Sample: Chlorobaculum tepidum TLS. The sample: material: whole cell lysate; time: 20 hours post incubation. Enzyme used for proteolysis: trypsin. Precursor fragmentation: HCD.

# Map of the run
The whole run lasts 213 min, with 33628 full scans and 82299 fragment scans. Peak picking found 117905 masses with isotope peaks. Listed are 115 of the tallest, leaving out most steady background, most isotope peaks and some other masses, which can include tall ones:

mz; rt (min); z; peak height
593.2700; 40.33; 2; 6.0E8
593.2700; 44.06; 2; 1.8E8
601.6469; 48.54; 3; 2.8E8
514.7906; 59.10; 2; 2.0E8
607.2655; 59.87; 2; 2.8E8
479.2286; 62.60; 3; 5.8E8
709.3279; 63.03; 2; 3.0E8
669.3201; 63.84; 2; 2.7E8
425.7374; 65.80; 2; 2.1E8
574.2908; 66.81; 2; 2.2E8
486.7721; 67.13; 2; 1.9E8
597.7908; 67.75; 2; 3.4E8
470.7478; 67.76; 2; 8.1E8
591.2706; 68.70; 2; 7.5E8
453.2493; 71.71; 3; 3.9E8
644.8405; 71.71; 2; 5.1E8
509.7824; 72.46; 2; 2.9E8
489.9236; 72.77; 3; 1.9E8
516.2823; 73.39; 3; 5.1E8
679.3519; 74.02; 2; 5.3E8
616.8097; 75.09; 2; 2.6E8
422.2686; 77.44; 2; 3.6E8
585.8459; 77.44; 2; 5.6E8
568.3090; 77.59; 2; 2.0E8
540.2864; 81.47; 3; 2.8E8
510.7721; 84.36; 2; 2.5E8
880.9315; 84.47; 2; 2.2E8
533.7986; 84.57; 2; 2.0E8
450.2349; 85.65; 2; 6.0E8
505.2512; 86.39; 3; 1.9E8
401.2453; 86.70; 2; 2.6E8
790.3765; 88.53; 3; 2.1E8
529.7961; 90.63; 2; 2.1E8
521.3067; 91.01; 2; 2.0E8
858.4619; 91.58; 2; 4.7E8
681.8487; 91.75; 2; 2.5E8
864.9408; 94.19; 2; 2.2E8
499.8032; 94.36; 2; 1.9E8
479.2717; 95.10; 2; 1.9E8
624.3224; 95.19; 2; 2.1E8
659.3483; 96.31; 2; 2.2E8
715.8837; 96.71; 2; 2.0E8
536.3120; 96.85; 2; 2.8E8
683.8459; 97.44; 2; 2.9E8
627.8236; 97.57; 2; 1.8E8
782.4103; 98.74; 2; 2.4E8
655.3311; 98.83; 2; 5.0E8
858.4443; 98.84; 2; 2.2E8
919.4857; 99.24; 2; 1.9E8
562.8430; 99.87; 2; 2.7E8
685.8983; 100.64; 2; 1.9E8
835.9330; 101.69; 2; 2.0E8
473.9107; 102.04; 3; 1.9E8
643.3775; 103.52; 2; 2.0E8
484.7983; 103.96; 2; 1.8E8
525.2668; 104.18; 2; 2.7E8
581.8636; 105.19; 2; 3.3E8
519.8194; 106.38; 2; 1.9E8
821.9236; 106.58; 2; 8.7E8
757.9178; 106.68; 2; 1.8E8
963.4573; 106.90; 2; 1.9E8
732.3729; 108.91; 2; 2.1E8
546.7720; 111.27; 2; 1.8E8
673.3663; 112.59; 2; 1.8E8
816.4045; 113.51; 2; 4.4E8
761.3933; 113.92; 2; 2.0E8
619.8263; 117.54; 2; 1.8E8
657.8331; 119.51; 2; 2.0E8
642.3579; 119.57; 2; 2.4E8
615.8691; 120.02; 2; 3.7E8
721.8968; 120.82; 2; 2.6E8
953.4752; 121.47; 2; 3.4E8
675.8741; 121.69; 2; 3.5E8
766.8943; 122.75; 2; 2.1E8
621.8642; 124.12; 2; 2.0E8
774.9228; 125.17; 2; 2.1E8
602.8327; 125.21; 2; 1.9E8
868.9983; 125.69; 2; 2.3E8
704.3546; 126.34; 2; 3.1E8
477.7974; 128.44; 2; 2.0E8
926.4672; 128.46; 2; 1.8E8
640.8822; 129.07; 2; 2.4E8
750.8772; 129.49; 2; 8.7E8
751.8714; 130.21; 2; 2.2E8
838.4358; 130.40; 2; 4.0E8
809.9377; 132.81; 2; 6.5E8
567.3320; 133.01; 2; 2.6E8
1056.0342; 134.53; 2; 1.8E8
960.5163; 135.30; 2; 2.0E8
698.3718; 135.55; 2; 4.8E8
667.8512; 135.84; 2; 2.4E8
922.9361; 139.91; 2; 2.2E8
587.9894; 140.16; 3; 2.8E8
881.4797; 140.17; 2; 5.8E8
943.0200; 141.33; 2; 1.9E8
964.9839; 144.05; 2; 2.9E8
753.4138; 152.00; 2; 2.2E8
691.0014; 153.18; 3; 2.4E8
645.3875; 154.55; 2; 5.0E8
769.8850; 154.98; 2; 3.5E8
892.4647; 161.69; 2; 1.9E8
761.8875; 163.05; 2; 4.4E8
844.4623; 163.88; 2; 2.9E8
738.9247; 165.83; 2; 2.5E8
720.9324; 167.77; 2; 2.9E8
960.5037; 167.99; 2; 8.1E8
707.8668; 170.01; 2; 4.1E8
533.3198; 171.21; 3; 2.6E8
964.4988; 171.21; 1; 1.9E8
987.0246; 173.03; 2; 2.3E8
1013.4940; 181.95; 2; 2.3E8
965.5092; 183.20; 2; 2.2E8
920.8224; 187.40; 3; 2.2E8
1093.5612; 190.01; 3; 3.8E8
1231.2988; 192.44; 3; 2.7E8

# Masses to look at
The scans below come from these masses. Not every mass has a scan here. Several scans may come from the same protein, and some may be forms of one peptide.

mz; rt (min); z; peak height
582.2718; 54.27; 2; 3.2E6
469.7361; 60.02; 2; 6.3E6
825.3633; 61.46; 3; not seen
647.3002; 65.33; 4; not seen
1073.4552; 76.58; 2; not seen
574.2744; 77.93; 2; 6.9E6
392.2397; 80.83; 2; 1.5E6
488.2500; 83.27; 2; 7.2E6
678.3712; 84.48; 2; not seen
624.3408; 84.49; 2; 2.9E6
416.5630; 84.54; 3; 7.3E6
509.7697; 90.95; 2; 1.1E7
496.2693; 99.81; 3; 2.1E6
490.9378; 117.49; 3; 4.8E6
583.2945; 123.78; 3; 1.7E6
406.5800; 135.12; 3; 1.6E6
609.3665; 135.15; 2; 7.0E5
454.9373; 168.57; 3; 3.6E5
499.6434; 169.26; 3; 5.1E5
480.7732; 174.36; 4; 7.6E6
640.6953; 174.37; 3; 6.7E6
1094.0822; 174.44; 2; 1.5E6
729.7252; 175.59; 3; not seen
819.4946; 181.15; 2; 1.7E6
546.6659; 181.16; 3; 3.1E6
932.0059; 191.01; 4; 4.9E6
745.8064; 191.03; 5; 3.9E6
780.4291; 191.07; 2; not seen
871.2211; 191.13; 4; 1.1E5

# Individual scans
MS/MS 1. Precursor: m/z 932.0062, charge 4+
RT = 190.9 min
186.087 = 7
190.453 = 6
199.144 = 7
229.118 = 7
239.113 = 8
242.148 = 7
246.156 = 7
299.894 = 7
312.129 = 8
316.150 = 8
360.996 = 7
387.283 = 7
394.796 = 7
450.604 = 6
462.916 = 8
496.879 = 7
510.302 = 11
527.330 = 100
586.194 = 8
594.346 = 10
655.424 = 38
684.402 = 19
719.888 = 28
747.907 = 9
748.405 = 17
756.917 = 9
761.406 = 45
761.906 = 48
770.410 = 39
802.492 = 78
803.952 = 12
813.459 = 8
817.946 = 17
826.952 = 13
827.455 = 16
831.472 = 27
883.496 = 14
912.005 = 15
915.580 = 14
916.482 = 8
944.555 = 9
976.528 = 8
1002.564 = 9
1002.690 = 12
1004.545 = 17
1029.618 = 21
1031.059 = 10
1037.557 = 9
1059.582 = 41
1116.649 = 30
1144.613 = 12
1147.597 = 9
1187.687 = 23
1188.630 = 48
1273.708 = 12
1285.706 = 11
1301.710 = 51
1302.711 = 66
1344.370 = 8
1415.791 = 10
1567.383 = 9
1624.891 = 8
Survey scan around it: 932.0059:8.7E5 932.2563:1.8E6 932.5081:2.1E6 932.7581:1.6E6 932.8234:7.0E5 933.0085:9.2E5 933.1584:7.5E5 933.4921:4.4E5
Peak identities: {"y2 +AR": 246.156, "y5 +PAL": 527.330, "y6 +K": 655.424, "y7 +F": 802.492, "y8 +I": 915.580, "y9 +N": 1029.618, "y10 +S": 1116.649, "y11 +A": 1187.687, "y11++": 594.346, "y12 +D": 1302.711, "y13 +L": 1415.791, "y19++": 916.482, "b6": 684.402, "b7 +F": 831.472, "b8 +I": 944.555, "b9 +D": 1059.582, "b10 +E": 1188.630, "b11 +L": 1301.710, "b12++ +H": 719.888, "b13++ +T": 770.410, "b14++ +I": 826.952, "b15++ +I": 883.496, "b16++ +G": 912.005, "b19++ +AGG": 1004.545, "y5-NH3": 510.302, "b7-H2O": 813.459, "b13-H2O++": 761.406, "b14-H2O++": 817.946, "b20-H2O++": 1031.059, "a11": 1273.708, "GAG internal": 186.087, "ID internal": 229.118, "HT internal": 239.113, "IGA internal": 242.148, "SLD internal": 316.150, "b13-H2O++ iso1": 761.906, "b14++ iso1": 827.455}
Proposed peptide: SRDVILFIDELHTIIGAGGASGSLDASNIFKPALAR
ID confidence: 0.99

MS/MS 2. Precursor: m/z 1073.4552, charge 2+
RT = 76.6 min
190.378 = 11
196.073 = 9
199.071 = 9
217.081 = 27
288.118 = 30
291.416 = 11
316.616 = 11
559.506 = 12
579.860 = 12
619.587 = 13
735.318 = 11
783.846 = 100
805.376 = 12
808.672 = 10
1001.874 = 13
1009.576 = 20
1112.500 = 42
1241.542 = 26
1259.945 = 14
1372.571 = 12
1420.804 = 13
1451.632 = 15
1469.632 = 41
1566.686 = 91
Peak identities: {"y9": 805.376, "y12 +GSY": 1112.500, "y13 +E": 1241.542, "y14 +M": 1372.571, "y15 +P": 1469.632, "y15++": 735.318, "y16 +P": 1566.686, "y16++": 783.846, "b2 +SE": 217.081, "b3 +A": 288.118, "y15-H2O": 1451.632, "b2-H2O": 199.071}
Proposed peptide: SEAYEPPMEGSYSSGSGSPAR
ID confidence: 0.90

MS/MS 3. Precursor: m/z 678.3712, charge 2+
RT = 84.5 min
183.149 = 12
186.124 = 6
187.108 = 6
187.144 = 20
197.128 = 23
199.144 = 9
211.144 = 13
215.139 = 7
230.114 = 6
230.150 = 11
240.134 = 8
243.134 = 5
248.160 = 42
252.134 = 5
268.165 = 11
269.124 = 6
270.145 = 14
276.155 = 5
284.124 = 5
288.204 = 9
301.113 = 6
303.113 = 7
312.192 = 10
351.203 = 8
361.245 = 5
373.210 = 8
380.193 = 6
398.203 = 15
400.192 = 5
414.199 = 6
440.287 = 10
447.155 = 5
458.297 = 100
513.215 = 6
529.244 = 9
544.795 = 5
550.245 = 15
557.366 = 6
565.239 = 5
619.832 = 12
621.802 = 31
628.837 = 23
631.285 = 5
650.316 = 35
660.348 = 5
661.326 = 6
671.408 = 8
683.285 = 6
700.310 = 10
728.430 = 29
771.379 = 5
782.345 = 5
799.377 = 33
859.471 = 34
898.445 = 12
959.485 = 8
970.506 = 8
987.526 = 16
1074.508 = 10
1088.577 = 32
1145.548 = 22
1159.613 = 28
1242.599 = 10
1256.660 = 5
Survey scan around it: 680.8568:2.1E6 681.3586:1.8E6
Peak identities: {"y2 +TK": 248.160, "y3 +L": 361.245, "y4 +P": 458.297, "y5 +V": 557.366, "y6 +N": 671.408, "y7 +G": 728.430, "y8 +M": 859.471, "y9 +Q": 987.526, "y10 +T": 1088.577, "y10++": 544.795, "y11 +A": 1159.613, "y12 +P": 1256.660, "y12++": 628.837, "b2 +VP": 197.128, "b3 +A": 268.165, "b8": 799.377, "b9 +V": 898.445, "y2-H2O": 230.150, "y4-H2O": 440.287, "y9-NH3": 970.506, "y12-H2O++": 619.832, "b4-H2O": 351.203, "b8-NH3": 782.345, "a8": 771.379, "PL-CO internal": 183.149, "LT-CO internal": 187.144, "PL internal": 211.144, "LT internal": 215.139, "TQ internal": 230.114, "PAT-H2O internal": 252.134, "PAT internal": 270.145, "MGN internal": 303.113, "PLT internal": 312.192, "PATQ internal": 398.203, "PATQM internal": 529.244}
Proposed peptide: VPATQMGNVPLTK
ID confidence: 0.99

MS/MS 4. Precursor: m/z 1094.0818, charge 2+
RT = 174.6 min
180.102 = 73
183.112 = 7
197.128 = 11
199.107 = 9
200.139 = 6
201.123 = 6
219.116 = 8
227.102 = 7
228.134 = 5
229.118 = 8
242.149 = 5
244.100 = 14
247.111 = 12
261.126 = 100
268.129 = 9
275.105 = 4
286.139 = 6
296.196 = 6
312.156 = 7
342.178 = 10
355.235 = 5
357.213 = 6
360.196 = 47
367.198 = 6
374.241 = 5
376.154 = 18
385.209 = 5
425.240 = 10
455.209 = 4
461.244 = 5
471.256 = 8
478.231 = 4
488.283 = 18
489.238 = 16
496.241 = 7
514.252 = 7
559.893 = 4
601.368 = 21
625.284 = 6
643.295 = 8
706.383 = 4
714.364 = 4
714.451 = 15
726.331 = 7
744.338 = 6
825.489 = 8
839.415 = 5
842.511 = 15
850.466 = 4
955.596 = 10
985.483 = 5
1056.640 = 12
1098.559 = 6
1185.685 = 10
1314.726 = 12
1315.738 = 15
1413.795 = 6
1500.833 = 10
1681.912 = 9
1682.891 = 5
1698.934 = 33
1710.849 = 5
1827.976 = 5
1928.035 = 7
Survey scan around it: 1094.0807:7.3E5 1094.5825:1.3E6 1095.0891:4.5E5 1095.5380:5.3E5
Peak identities: {"y3 +NIK": 374.241, "y4 +N": 488.283, "y5 +L": 601.368, "y6 +I": 714.451, "y7 +Q": 842.511, "y8 +I": 955.596, "y9 +T": 1056.640, "y10 +E": 1185.685, "y11 +E": 1314.726, "y12 +V": 1413.795, "y13 +S": 1500.833, "y15 +PT": 1698.934, "y16 +E": 1827.976, "b2 +IM[Oxidation]": 261.126, "b3 +V": 360.196, "b4 +E": 489.238, "y3-NH3": 357.213, "y4-NH3": 471.256, "y7-NH3": 825.489, "y15-NH3": 1681.912, "b2-CH4SO": 197.128, "b3-CH4SO": 296.196, "b4-CH4SO": 425.240, "a4": 461.244, "PT internal": 199.107, "LN-CO internal": 200.139, "VE-CO internal": 201.123, "M[Oxidation]V-CO internal": 219.116, "EP internal": 227.102, "LN internal": 228.134, "VE internal": 229.118, "IQ internal": 242.149, "M[Oxidation]V internal": 247.111, "PTS-H2O internal": 268.129, "PTS internal": 286.139, "LNN internal": 342.178, "IQI internal": 355.235, "M[Oxidation]VE internal": 376.154, "PTSV internal": 385.209, "PTSVE internal": 514.252, "PTSVEE internal": 643.295, "y11 iso1": 1315.738}
Proposed peptide: IM[Oxidation]VEPTSVEETIQILNNIK
ID confidence: 0.99

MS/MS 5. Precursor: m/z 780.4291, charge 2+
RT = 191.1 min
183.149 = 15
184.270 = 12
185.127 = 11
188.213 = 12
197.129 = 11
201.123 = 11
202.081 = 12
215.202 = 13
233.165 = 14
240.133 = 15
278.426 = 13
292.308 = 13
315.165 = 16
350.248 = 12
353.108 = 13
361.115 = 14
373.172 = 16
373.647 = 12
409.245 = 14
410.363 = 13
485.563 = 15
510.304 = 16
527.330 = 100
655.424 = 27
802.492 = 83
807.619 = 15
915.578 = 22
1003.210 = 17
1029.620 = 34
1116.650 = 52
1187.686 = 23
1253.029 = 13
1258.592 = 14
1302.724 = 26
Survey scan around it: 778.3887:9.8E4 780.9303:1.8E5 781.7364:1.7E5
Relative to scan 1, this peptide measures about 2165.15 Da lighter. Shared peaks include that scan's y5, y6, y7, y8, y9, y10, y11 and y12.
Peak identities: {"y5": 527.330, "y6 +K": 655.424, "y7 +F": 802.492, "y8 +I": 915.578, "y9 +N": 1029.620, "y10 +S": 1116.650, "y11 +A": 1187.686, "y12 +D": 1302.724, "b4": 373.172, "y5-NH3": 510.304, "b3-H2O": 240.133, "AL internal": 185.127, "SL internal": 201.123, "SN internal": 202.081, "SNI internal": 315.165}
Proposed peptide: GSLDASNIFKPALAR
ID confidence: 0.99

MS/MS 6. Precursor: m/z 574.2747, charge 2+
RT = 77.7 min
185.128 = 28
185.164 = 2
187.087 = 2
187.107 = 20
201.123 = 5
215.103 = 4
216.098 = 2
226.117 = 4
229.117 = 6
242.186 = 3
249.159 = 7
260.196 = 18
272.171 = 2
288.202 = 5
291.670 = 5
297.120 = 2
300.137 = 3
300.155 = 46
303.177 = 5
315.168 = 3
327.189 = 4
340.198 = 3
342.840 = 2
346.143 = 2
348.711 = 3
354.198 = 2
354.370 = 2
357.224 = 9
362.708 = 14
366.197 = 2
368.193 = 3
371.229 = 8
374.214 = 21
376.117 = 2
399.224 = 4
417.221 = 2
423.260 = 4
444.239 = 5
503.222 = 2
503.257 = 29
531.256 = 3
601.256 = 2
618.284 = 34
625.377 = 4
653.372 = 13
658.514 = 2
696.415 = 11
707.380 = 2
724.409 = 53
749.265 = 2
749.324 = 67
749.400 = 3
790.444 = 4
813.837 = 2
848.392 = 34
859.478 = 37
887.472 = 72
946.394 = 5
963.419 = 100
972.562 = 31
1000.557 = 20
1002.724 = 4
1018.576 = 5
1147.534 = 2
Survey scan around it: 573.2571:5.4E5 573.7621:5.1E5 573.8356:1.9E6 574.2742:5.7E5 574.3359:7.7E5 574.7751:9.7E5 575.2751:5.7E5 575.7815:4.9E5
Peak identities: {"y3 +GAR": 303.177, "y4 +A": 374.214, "y5 +E": 503.257, "y6 +D": 618.284, "y7 +M": 749.324, "y8 +V": 848.392, "y9 +D": 963.419, "b2 +AI": 185.128, "b3 +D": 300.155, "b4 +V": 399.224, "y6-NH3": 601.256, "y9-NH3": 946.394, "a4": 371.229, "p": 1147.534, "DV-CO internal": 187.107, "ID-CO internal": 201.123, "DV internal": 215.103, "ID internal": 229.117, "DVM internal": 346.143, "MDE internal": 376.117}
Proposed peptide: AIDVMDEAGAR
ID confidence: 0.99

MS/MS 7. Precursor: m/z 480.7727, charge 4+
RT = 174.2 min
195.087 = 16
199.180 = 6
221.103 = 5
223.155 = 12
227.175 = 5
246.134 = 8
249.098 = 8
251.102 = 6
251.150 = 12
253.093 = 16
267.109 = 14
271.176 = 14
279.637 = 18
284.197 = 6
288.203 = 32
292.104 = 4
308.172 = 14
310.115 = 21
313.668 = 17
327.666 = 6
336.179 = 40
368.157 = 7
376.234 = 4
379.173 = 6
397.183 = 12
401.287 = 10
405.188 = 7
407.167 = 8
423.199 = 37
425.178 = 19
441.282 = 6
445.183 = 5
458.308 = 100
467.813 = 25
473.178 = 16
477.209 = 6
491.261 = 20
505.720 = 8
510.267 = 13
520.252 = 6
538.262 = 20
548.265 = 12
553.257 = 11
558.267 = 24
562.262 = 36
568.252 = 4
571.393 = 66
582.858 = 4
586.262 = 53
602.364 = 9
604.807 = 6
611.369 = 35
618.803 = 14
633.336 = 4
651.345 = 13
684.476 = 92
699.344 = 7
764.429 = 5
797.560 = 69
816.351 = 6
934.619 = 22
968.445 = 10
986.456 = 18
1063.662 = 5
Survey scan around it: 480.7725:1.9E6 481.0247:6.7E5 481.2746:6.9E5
Peak identities: {"y2 +IR": 288.203, "y3 +L": 401.287, "y4 +G": 458.308, "y5 +L": 571.393, "y6 +L": 684.476, "y7 +L": 797.560, "y8 +H": 934.619, "y8++": 467.813, "y9 +E": 1063.662, "y10++ +T": 582.858, "y11++ +G": 611.369, "b3 +LGH": 308.172, "b4 +D": 423.199, "b5 +Y": 586.262, "b6 +I": 699.344, "b9 +GTE": 986.456, "b10++ +H": 562.262, "b11++ +L": 618.803, "y2-NH3": 271.176, "y4-NH3": 441.282, "y11-H2O++": 602.364, "b4-H2O": 405.188, "b5-H2O": 568.252, "b9-H2O": 968.445, "b10-H2O++": 553.257, "a5": 558.267, "GH internal": 195.087, "LL-CO internal": 199.180, "HL-CO internal": 223.155, "LL internal": 227.175, "EH-H2O internal": 249.098, "HL internal": 251.150, "HD internal": 253.093, "EH internal": 267.109, "LLG internal": 284.197, "GHD internal": 310.115, "TEH internal": 368.157, "GTEH internal": 425.178, "GHDY internal": 473.178}
Proposed peptide: LGHDYIGTEHLLLGLIR
ID confidence: 0.99

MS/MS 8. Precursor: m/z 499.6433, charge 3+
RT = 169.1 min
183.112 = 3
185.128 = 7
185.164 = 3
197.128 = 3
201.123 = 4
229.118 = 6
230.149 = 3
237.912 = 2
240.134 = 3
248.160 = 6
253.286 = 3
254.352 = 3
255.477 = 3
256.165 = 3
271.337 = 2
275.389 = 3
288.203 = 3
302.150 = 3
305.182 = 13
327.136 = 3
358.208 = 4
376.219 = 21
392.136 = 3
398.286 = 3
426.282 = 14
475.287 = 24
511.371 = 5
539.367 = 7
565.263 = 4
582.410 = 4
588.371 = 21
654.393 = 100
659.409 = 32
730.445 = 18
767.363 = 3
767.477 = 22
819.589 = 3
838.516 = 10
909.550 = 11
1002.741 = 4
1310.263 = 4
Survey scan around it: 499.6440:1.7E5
Peak identities: {"y2 +TK": 248.160, "y3 +G": 305.182, "y4 +A": 376.219, "y5 +V": 475.287, "y6 +L": 588.371, "y7 +A": 659.409, "y8 +A": 730.445, "b4": 426.282, "b5 +L": 539.367, "b6 +D": 654.393, "b7 +L": 767.477, "b8 +A": 838.516, "b9 +A": 909.550, "y2-H2O": 230.149, "y4-H2O": 358.208, "a4": 398.286, "a5": 511.371, "AL internal": 185.128, "LD-CO internal": 201.123, "LD internal": 229.118, "LAA internal": 256.165}
Proposed peptide: RVVALDLAALVAGTK
ID confidence: 0.99

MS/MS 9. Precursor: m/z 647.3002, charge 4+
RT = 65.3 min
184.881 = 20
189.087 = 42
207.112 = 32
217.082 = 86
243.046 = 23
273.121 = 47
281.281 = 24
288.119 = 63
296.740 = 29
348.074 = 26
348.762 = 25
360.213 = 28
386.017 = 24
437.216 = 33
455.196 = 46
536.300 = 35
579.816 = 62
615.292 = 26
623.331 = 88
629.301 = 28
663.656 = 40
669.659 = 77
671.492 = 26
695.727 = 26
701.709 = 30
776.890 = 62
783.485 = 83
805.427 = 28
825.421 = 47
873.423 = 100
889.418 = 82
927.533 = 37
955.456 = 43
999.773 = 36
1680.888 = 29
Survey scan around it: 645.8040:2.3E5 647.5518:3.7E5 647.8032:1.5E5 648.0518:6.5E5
Relative to scan 2, the neutral mass is about 440.28 Da heavier. Recurring here: that scan's b2 and b3. Moved by the same mass, divided by the ion's charge: that scan's y15++ to 955.456 (y19++ here).
Peak identities: {"y7": 783.485, "y9 +GS": 927.533, "y11++ +GS": 536.300, "y12++ +S": 579.816, "y13++ +S": 623.331, "y16++ +GSY": 776.890, "y19++ +PME": 955.456, "y20+++ +P": 669.659, "b2 +SE": 217.082, "b3 +A": 288.119, "a2": 189.087, "EPPM internal": 455.196}
Proposed peptide: SEAYEPPMEGSYSSGSGSPARPSKK
ID confidence: 0.90

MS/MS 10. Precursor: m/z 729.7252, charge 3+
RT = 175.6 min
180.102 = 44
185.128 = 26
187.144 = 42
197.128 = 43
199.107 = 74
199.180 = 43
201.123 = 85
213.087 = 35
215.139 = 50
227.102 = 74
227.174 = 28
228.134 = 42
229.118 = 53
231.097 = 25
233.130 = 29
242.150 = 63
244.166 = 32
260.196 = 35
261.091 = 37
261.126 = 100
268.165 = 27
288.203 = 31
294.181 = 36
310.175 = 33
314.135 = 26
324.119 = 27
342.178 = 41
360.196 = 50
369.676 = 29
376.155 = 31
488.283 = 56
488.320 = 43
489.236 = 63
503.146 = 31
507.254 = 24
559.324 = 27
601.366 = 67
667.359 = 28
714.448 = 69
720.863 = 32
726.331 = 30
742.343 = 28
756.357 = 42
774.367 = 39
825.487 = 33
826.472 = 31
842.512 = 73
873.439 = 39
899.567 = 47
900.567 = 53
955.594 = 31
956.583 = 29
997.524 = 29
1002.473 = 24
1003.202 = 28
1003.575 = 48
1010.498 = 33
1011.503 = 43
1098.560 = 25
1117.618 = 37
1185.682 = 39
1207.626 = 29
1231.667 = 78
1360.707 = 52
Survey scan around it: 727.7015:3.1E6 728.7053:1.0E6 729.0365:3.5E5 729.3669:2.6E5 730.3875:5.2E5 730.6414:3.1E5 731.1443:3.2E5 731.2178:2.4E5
Same neutral mass as scan 4, in a different charge state. Recurring here: scan 4's b3, b4, y4, y5, y6, y7, y8 and y10.
Peak identities: {"y2 +IK": 260.196, "y4 +NN": 488.283, "y5 +L": 601.366, "y6 +I": 714.448, "y7 +Q": 842.512, "y8 +I": 955.594, "y10 +ET": 1185.682, "b2 +IM[Oxidation]": 261.126, "b3 +V": 360.196, "b4 +E": 489.236, "b7 +PTS": 774.367, "b8 +V": 873.439, "b9 +E": 1002.473, "y7-NH3": 825.487, "b2-CH4SO": 197.128, "b7-H2O": 756.357, "a2": 233.130, "LNN internal": 342.178, "M[Oxidation]VE internal": 376.155}
Proposed peptide: IM[Oxidation]VEPTSVEETIQILNNIK
ID confidence: 0.99

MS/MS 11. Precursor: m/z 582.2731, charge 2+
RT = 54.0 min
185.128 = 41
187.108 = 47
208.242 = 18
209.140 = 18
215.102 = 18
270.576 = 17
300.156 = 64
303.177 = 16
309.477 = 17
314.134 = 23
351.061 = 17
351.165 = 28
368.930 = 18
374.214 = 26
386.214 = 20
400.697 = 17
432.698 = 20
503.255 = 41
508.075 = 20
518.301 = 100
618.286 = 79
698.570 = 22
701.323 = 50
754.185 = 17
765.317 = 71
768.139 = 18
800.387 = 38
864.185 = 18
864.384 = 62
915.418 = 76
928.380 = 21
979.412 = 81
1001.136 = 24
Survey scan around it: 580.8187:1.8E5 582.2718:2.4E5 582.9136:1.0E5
Against scan 6, the neutral mass is about 16.00 Da heavier. The peaks in common include scan 6's b2, b3, y3, y4, y5 and y6. Shifted by that mass: scan 6's y7 to 765.317, y8 to 864.384, y9 to 979.412.
Peak identities: {"y3 +GAR": 303.177, "y4 +A": 374.214, "y5 +E": 503.255, "y6 +D": 618.286, "y7 +M[Oxidation]": 765.317, "y8 +V": 864.384, "y8++": 432.698, "y9 +D": 979.412, "b2 +AI": 185.128, "b3 +D": 300.156, "y7-CH4SO": 701.323, "y8-CH4SO": 800.387, "y8-CH4SO++": 400.697, "y9-CH4SO": 915.418, "DV-CO internal": 187.108, "DV internal": 215.102}
Proposed peptide: AIDVM[Oxidation]DEAGAR
ID confidence: 0.99

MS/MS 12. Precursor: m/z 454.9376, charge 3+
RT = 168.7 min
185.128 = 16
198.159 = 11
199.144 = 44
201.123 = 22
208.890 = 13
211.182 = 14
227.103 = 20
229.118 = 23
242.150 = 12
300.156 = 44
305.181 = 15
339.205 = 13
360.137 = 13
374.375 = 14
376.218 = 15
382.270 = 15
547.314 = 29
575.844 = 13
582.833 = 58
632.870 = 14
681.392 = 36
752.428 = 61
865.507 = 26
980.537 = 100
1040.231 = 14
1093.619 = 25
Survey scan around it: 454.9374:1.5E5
Peak identities: none made
Proposed peptide: unidentified

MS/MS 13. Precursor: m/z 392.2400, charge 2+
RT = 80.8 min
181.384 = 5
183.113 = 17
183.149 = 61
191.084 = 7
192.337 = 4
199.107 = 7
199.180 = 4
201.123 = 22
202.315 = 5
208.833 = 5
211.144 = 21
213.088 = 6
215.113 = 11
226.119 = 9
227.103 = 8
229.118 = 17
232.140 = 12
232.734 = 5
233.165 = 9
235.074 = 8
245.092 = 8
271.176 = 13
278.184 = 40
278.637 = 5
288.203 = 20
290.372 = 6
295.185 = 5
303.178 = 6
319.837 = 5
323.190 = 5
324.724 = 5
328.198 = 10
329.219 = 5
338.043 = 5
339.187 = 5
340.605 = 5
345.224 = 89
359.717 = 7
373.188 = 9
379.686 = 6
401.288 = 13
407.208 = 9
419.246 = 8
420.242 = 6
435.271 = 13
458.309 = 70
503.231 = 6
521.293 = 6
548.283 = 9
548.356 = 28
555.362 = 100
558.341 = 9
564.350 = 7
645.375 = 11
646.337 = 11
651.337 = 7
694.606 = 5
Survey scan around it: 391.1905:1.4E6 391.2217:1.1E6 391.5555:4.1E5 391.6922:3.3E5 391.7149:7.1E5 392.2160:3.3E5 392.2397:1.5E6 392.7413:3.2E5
Peak identities: {"y2 +GR": 232.140, "y3 +I": 345.224, "y4 +I": 458.309, "y5 +P": 555.362, "y5++": 278.184, "b2 +LD": 229.118, "y2-NH3": 215.113, "y3-NH3": 328.198, "a2": 201.123, "PI-CO internal": 183.149, "PI internal": 211.144, "DP internal": 213.088}
Proposed peptide: LDPIIGR
ID confidence: 0.95

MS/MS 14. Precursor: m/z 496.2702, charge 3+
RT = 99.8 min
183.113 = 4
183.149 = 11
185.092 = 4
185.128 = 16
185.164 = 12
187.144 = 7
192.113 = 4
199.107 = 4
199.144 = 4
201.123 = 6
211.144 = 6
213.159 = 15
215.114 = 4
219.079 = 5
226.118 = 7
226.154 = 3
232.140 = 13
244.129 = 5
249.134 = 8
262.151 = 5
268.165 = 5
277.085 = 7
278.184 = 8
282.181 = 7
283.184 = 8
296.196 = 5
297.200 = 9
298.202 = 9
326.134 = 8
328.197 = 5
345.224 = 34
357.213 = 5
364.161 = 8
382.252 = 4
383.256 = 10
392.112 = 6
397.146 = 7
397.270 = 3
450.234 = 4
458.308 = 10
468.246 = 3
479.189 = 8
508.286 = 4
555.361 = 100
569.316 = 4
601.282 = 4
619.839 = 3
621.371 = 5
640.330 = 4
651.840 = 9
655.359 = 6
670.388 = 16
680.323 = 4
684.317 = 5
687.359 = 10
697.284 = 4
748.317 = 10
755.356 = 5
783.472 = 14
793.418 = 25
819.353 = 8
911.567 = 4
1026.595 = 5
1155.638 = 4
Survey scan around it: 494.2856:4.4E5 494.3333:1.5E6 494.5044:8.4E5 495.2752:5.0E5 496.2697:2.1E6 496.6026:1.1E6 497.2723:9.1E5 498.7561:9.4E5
Relative to scan 13, the neutral mass is about 703.32 Da heavier. The peaks in common include scan 13's y2, y3, y4, y5 and y5++.
Peak identities: {"y2 +GR": 232.140, "y3 +I": 345.224, "y4 +I": 458.308, "y5 +P": 555.361, "y5++": 278.184, "y6 +D": 670.388, "y7 +L": 783.472, "y8 +K": 911.567, "y9 +D": 1026.595, "y10 +E": 1155.638, "y11++ +M[Oxidation]": 651.840, "y12++ +A": 687.359, "b2 +LA": 185.128, "y2-NH3": 215.114, "y3-NH3": 328.197, "y10-H2O++": 569.316, "y11-CH4SO++": 619.839, "y12-CH4SO++": 655.359, "b3-CH4SO": 268.165, "b6-CH4SO": 640.330, "PI-CO internal": 183.149, "PI internal": 211.144, "AM[Oxidation] internal": 219.079, "DK internal": 244.129, "M[Oxidation]E internal": 277.085, "DKL internal": 357.213, "M[Oxidation]ED internal": 392.112}
Proposed peptide: LAM[Oxidation]EDKLDPIIGR
ID confidence: 0.99

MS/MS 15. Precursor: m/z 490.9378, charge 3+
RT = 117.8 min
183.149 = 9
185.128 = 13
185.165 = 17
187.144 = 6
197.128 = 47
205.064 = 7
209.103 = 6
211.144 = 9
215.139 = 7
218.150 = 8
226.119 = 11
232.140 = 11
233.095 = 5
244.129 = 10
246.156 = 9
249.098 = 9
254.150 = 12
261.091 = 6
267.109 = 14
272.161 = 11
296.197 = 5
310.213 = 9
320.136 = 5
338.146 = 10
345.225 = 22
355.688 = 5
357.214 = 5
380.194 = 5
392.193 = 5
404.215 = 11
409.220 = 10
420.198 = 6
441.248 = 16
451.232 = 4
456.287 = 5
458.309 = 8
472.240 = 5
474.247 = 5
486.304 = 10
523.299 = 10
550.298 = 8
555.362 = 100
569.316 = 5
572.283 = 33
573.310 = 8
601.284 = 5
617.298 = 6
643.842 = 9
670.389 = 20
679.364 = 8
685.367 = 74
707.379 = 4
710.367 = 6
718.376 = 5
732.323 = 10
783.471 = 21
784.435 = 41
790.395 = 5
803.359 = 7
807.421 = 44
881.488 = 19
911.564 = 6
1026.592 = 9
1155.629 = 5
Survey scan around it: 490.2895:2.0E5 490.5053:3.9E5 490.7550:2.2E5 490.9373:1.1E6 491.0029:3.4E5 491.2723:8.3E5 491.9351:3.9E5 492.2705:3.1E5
Relative to scan 14, this peptide measures about 16.00 Da lighter. The peaks in common include that scan's y3, y4, y5, y6, y7, y8, y9 and y10. Shifted by that mass, divided by the ion's charge: scan 14's y11++ to 643.842, y12++ to 679.364.
Peak identities: {"y2 +GR": 232.140, "y3 +I": 345.225, "y4 +I": 458.309, "y5 +P": 555.362, "y6 +D": 670.389, "y7 +L": 783.471, "y8 +K": 911.564, "y8++": 456.287, "y9 +D": 1026.592, "y10 +E": 1155.629, "y11++ +M": 643.842, "y12++ +A": 679.364, "b2 +LA": 185.128, "y10-H2O++": 569.316, "DKL internal": 357.214, "DKLD internal": 472.240}
Proposed peptide: LAMEDKLDPIIGR
ID confidence: 0.99
Likely co-fragmented peptide: VIEHAVWGM[Oxidation]LPHNNLGR/4 at m/z 490.50, with b5 550.298, y5 573.310, y6 710.367, y7 807.421

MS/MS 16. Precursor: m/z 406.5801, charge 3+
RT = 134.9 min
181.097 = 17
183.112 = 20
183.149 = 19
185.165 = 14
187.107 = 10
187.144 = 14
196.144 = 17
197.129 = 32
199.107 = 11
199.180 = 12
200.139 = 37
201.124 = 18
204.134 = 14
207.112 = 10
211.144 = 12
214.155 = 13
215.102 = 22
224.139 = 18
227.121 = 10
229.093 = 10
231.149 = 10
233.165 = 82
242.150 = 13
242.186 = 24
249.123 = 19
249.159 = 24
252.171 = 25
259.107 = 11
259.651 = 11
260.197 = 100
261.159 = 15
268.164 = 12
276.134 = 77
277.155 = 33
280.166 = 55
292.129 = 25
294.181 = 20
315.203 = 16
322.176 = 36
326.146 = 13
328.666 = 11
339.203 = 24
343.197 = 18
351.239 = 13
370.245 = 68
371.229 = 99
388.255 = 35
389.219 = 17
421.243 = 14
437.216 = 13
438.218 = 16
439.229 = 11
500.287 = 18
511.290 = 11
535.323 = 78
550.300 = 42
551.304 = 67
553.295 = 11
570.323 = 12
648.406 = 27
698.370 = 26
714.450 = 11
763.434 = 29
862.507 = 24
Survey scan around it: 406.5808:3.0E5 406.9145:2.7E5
Peak identities: {"y2 +LK": 260.197, "y3 +Q": 388.255, "y4 +F": 535.323, "y4++": 268.164, "y5 +L": 648.406, "y6 +D": 763.434, "y7 +V": 862.507, "b5": 570.323, "y2-H2O": 242.186, "y3-H2O": 370.245, "y3-NH3": 371.229, "y4-NH3++": 259.651, "b3-NH3": 339.203, "b5-NH3": 553.295, "b5-NH3++": 277.155, "a2": 200.139, "KVD internal": 343.197, "LFQ internal": 389.219}
Proposed peptide: NLKVDLFQLK
ID confidence: 0.99

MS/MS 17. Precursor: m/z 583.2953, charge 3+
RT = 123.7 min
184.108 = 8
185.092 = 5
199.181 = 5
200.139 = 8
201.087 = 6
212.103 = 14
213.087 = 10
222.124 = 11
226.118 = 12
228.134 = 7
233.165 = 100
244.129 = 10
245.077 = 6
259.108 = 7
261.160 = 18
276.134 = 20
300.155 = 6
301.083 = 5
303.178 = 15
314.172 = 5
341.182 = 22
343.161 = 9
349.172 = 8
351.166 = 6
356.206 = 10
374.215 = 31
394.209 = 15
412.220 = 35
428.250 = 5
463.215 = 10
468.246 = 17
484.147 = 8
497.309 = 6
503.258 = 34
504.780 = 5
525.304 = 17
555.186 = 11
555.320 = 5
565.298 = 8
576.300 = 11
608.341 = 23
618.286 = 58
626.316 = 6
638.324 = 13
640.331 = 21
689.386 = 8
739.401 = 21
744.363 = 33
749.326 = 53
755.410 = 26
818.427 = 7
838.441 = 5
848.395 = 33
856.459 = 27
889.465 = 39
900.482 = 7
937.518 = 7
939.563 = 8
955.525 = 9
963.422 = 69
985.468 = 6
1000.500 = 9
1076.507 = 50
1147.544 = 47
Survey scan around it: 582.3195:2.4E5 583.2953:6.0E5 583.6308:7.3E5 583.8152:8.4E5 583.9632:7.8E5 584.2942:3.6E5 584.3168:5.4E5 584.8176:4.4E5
Against scan 6, the neutral mass is about 600.33 Da heavier. The peaks in common include scan 6's y3, y4, y5, y6, y7, y8 and y9. Shifted by that mass: that scan's b3 to 900.482 (b8 here).
Peak identities: {"y3 +GAR": 303.178, "y4 +A": 374.215, "y5 +E": 503.258, "y6 +D": 618.286, "y7 +M": 749.326, "y8 +V": 848.395, "y9 +D": 963.422, "y10 +I": 1076.507, "y11 +A": 1147.544, "y12++ +K": 638.324, "y14++ +PD": 744.363, "b2 +FL": 261.160, "b8": 900.482, "y4-H2O": 356.206, "a2": 233.165, "PD-CO internal": 185.092, "KA internal": 200.139, "EA internal": 201.087, "PD internal": 213.087, "DK internal": 244.129, "DE internal": 245.077, "AID internal": 300.155, "PDK internal": 341.182, "PDKA internal": 412.220, "DKAI internal": 428.250, "PDKAI internal": 525.304, "PDKAID internal": 640.331}
Proposed peptide: FLPDKAIDVMDEAGAR
ID confidence: 0.99

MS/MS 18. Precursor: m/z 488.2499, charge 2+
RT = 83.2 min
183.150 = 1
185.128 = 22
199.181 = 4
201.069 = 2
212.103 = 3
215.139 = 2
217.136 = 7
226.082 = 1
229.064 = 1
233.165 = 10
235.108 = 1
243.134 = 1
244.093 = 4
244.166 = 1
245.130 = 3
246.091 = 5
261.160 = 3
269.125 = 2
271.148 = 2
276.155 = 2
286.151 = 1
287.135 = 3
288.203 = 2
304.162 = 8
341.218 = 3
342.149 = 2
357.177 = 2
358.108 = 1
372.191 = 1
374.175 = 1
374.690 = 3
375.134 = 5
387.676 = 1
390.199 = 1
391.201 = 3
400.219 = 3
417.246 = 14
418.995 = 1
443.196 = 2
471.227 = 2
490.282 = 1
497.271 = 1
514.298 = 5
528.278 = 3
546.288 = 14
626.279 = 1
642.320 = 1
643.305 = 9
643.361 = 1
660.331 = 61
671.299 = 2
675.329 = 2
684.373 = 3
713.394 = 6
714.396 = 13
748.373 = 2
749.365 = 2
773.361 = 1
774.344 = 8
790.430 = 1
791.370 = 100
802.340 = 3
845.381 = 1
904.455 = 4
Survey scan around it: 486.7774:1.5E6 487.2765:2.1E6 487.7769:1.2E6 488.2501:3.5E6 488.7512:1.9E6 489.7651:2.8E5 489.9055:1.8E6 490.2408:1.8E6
Peak identities: {"y2 +ER": 304.162, "y3 +L": 417.246, "y4 +E": 546.288, "y5 +N": 660.331, "y6 +M": 791.370, "y7 +L": 904.455, "b2 +AL": 185.128, "y2-H2O": 286.151, "y2-NH3": 287.135, "y3-NH3": 400.219, "y4-H2O": 528.278, "y5-H2O": 642.320, "y5-NH3": 643.305, "y6-H2O": 773.361, "y6-NH3": 774.344, "y6-NH3++": 387.676, "EL-CO internal": 215.139, "LM-CO internal": 217.136, "NE-H2O internal": 226.082, "EL internal": 243.134, "NE internal": 244.093, "LM internal": 245.130, "MN internal": 246.091, "NEL internal": 357.177, "MNE internal": 375.134}
Proposed peptide: ALMNELER
ID confidence: 0.99

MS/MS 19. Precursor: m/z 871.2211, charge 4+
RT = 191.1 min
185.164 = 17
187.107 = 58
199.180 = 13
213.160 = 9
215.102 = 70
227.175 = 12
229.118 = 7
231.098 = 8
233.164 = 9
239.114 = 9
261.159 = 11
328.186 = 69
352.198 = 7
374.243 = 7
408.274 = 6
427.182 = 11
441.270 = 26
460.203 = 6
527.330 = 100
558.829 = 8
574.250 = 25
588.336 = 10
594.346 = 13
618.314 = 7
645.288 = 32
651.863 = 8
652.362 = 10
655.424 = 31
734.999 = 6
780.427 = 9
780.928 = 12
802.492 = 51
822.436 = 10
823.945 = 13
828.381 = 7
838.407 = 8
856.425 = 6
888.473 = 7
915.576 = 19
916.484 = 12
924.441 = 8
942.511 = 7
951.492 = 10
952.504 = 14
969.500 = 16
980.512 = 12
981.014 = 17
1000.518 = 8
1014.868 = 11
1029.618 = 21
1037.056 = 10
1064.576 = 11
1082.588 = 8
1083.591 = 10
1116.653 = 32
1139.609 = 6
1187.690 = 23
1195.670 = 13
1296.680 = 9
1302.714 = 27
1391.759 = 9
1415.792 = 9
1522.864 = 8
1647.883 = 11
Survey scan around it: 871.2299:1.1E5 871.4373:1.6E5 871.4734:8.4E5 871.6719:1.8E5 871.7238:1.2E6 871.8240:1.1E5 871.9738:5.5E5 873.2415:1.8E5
Relative to scan 1, this peptide measures about 243.14 Da lighter. Shared peaks include that scan's y8, y9, y10, y11, y11++, y12, y13 and y19++. Moved by the same mass: scan 1's b6 to 441.270 (b4 here), b7 to 588.336 (b5 here).
Peak identities: {"y5": 527.330, "y6 +K": 655.424, "y7 +F": 802.492, "y8 +I": 915.576, "y9 +N": 1029.618, "y10 +S": 1116.653, "y10++": 558.829, "y11 +A": 1187.690, "y11++": 594.346, "y12 +D": 1302.714, "y12++": 651.863, "y13 +L": 1415.792, "y15++ +GS": 780.427, "y16++ +S": 823.945, "y19++ +GGA": 916.484, "y21++ +GA": 980.512, "y22++ +I": 1037.056, "b2 +DV": 215.102, "b3 +I": 328.186, "b4 +L": 441.270, "b5 +F": 588.336, "b11": 1296.680, "b12-H2O": 1391.759, "a2": 187.107, "VI-CO internal": 185.164, "IL-CO internal": 199.180, "VI internal": 213.160, "IL internal": 227.175, "ID internal": 229.118, "LF-CO internal": 233.164, "HT internal": 239.114, "LF internal": 261.159, "LHT internal": 352.198, "ILF internal": 374.243, "y12++ iso1": 652.362, "y15++ iso1": 780.928, "y21++ iso1": 981.014}
Proposed peptide: DVILFIDELHTIIGAGGASGSLDASNIFKPALAR
ID confidence: 0.99

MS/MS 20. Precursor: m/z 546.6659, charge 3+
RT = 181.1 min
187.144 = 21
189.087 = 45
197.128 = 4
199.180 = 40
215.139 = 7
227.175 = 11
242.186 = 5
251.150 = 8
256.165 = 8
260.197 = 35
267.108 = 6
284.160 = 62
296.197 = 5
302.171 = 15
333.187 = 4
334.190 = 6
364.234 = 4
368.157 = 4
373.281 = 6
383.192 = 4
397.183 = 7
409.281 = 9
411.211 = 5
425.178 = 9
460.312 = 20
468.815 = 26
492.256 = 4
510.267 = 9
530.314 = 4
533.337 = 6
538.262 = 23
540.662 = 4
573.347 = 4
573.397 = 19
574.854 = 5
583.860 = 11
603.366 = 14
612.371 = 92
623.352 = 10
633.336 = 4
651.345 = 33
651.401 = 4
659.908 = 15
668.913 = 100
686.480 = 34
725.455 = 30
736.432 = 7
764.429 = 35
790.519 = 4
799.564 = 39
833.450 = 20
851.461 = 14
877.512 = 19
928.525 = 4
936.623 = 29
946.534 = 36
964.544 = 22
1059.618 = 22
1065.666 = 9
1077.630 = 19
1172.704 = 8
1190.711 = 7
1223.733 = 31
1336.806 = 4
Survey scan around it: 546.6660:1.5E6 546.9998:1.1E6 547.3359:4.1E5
Peak identities: {"y2 +LK": 260.197, "y3 +I": 373.281, "y3++": 187.144, "y4 +S": 460.312, "y5 +L": 573.397, "y6 +L": 686.480, "y7 +L": 799.564, "y8 +H": 936.623, "y8++": 468.815, "y9 +E": 1065.666, "y9++": 533.337, "y10++ +T": 583.860, "y11 +G": 1223.733, "y11++": 612.371, "y12 +I": 1336.806, "y12++": 668.913, "y13++ +I": 725.455, "b2 +ST": 189.087, "b3 +I": 302.171, "y2-H2O": 242.186, "y10-H2O++": 574.854, "y11-H2O++": 603.366, "y12-H2O++": 659.908, "b3-H2O": 284.160, "b8-H2O++": 411.211, "p-H2O+++": 540.662, "TI-H2O internal": 197.128, "II-CO internal": 199.180, "TI internal": 215.139, "II internal": 227.175, "HL internal": 251.150, "EH internal": 267.108, "HLL internal": 364.234, "TEH internal": 368.157, "GTEH internal": 425.178}
Proposed peptide: STIIGTEHLLLSILK
ID confidence: 0.99

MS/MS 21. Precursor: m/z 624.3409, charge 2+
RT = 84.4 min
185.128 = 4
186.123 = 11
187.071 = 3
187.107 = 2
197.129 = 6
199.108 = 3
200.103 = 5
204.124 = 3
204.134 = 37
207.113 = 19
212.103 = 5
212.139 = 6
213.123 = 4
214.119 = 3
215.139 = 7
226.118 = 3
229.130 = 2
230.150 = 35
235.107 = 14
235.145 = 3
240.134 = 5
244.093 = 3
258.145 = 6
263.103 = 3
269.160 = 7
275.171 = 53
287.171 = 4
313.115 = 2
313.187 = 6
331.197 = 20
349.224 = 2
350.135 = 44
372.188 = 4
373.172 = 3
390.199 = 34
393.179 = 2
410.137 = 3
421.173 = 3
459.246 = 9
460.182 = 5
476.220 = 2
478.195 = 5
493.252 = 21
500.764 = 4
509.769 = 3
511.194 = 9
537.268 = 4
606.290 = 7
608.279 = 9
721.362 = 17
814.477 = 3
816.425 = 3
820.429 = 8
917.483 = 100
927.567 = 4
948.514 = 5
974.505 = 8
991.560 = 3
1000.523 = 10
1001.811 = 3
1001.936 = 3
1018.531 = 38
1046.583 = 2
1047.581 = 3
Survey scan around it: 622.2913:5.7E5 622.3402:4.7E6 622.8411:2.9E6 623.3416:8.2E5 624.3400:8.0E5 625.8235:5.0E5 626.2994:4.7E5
Peak identities: {"y4": 493.252, "y5 +D": 608.279, "y6 +L": 721.362, "y7 +V": 820.429, "y8 +P": 917.483, "y8++": 459.246, "y9 +T": 1018.531, "y9++": 509.769, "b2 +TK": 230.150, "b3 +T": 331.197, "y4-NH3": 476.220, "y9-H2O": 1000.523, "y9-H2O++": 500.764, "b2-H2O": 212.139, "b2-NH3": 213.123, "b3-H2O": 313.187, "PV internal": 197.129, "TP internal": 199.108}
Proposed peptide: TKTPVLDNFGR
ID confidence: 0.99

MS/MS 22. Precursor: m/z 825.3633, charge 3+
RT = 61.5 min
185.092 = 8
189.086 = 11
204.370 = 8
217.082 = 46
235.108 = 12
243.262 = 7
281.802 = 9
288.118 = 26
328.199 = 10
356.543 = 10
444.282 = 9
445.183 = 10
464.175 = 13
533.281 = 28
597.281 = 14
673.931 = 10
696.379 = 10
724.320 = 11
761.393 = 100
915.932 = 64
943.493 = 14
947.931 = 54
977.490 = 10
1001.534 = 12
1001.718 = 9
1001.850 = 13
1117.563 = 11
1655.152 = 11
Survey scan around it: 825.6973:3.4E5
Compared with scan 2, the neutral mass is about 328.17 Da heavier. Recurring here: that scan's b2 and b3. Shifted by that mass, divided by the ion's charge: that scan's y16++ to 947.931 (y19++ here).
Peak identities: {"y6++": 328.199, "y10": 943.493, "y12 +SS": 1117.563, "y19++": 947.931, "b2 +SE": 217.082, "b3 +A": 288.118, "y19-CH4SO++": 915.932, "a2": 189.086}
Proposed peptide: SEAYEPPM[Oxidation]EGSYSSGSGSPARPSK
ID confidence: 0.90

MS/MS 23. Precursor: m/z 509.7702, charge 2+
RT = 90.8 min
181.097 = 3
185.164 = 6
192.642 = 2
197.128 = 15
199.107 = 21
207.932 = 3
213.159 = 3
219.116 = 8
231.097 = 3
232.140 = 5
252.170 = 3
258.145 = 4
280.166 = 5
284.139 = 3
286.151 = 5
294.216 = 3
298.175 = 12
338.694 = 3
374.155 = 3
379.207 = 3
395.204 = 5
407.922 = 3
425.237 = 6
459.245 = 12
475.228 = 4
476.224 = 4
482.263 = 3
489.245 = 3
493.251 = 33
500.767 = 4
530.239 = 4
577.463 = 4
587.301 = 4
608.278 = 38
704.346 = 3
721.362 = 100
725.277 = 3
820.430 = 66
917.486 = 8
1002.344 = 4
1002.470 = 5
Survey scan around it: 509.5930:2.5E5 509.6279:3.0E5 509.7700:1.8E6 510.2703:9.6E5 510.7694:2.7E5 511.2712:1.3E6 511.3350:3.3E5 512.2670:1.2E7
Relative to scan 21, the neutral mass is about 229.14 Da lighter. The peaks in common include that scan's y4, y5, y6, y7, y8 and y8++.
Peak identities: {"y2 +GR": 232.140, "y3 +F": 379.207, "y4 +N": 493.251, "y5 +D": 608.278, "y6 +L": 721.362, "y7 +V": 820.430, "y8 +P": 917.486, "y8++": 459.245, "b2 +TP": 199.107, "b3 +V": 298.175, "y4-NH3": 476.224, "b2-H2O": 181.097, "b3-H2O": 280.166, "p-H2O++": 500.767, "VL-CO internal": 185.164, "PV internal": 197.128, "VL internal": 213.159, "PVLD internal": 425.237}
Proposed peptide: TPVLDNFGR
ID confidence: 0.99

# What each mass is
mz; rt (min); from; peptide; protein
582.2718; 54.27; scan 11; AIDVM[Oxidation]DEAGAR; clpC
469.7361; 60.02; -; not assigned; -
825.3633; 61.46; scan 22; SEAYEPPM[Oxidation]EGSYSSGSGSPARPSK; clpC
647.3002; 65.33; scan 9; SEAYEPPMEGSYSSGSGSPARPSKK; clpC
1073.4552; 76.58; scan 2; SEAYEPPMEGSYSSGSGSPAR; clpC
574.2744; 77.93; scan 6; AIDVMDEAGAR; clpC
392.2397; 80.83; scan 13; LDPIIGR; clpC
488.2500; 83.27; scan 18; ALMNELER; clpC
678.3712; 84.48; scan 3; VPATQMGNVPLTK; clpC
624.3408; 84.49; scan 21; TKTPVLDNFGR; clpC
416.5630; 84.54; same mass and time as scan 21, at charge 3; TKTPVLDNFGR; clpC
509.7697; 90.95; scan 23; TPVLDNFGR; clpC
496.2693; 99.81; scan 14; LAM[Oxidation]EDKLDPIIGR; clpC
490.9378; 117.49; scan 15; LAMEDKLDPIIGR; clpC
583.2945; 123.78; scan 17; FLPDKAIDVMDEAGAR; clpC
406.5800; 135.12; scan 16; NLKVDLFQLK; clpC
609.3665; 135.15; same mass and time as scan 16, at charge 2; NLKVDLFQLK; clpC
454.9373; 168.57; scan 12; not assigned; -
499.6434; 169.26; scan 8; RVVALDLAALVAGTK; clpC
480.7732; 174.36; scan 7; LGHDYIGTEHLLLGLIR; clpC
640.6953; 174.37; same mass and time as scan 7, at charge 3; LGHDYIGTEHLLLGLIR; clpC
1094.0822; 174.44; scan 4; IM[Oxidation]VEPTSVEETIQILNNIK; clpC
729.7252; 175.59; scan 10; IM[Oxidation]VEPTSVEETIQILNNIK; clpC
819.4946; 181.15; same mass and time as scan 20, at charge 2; STIIGTEHLLLSILK; clpC
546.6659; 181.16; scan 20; STIIGTEHLLLSILK; clpC
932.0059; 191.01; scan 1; SRDVILFIDELHTIIGAGGASGSLDASNIFKPALAR; clpC
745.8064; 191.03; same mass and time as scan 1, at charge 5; SRDVILFIDELHTIIGAGGASGSLDASNIFKPALAR; clpC
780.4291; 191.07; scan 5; GSLDASNIFKPALAR; clpC
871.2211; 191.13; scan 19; DVILFIDELHTIIGAGGASGSLDASNIFKPALAR; clpC

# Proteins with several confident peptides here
- Scans 1, 2, 3, 4, 5, 6, 7, 8, 9, 10, 11, 13, 14, 15, 16, 17, 18, 19, 20, 21, 22 and 23: 19 peptides of ATP-dependent Clp protease, ATP-binding subunit ClpC (clpC, Q8KFX9). These scans cover residues 23-39, 51-60, 71-83, 101-115, 147-171, 180-190, 195-207, 260-274, 285-328, 359-377 and 408-423 of its 854 residues.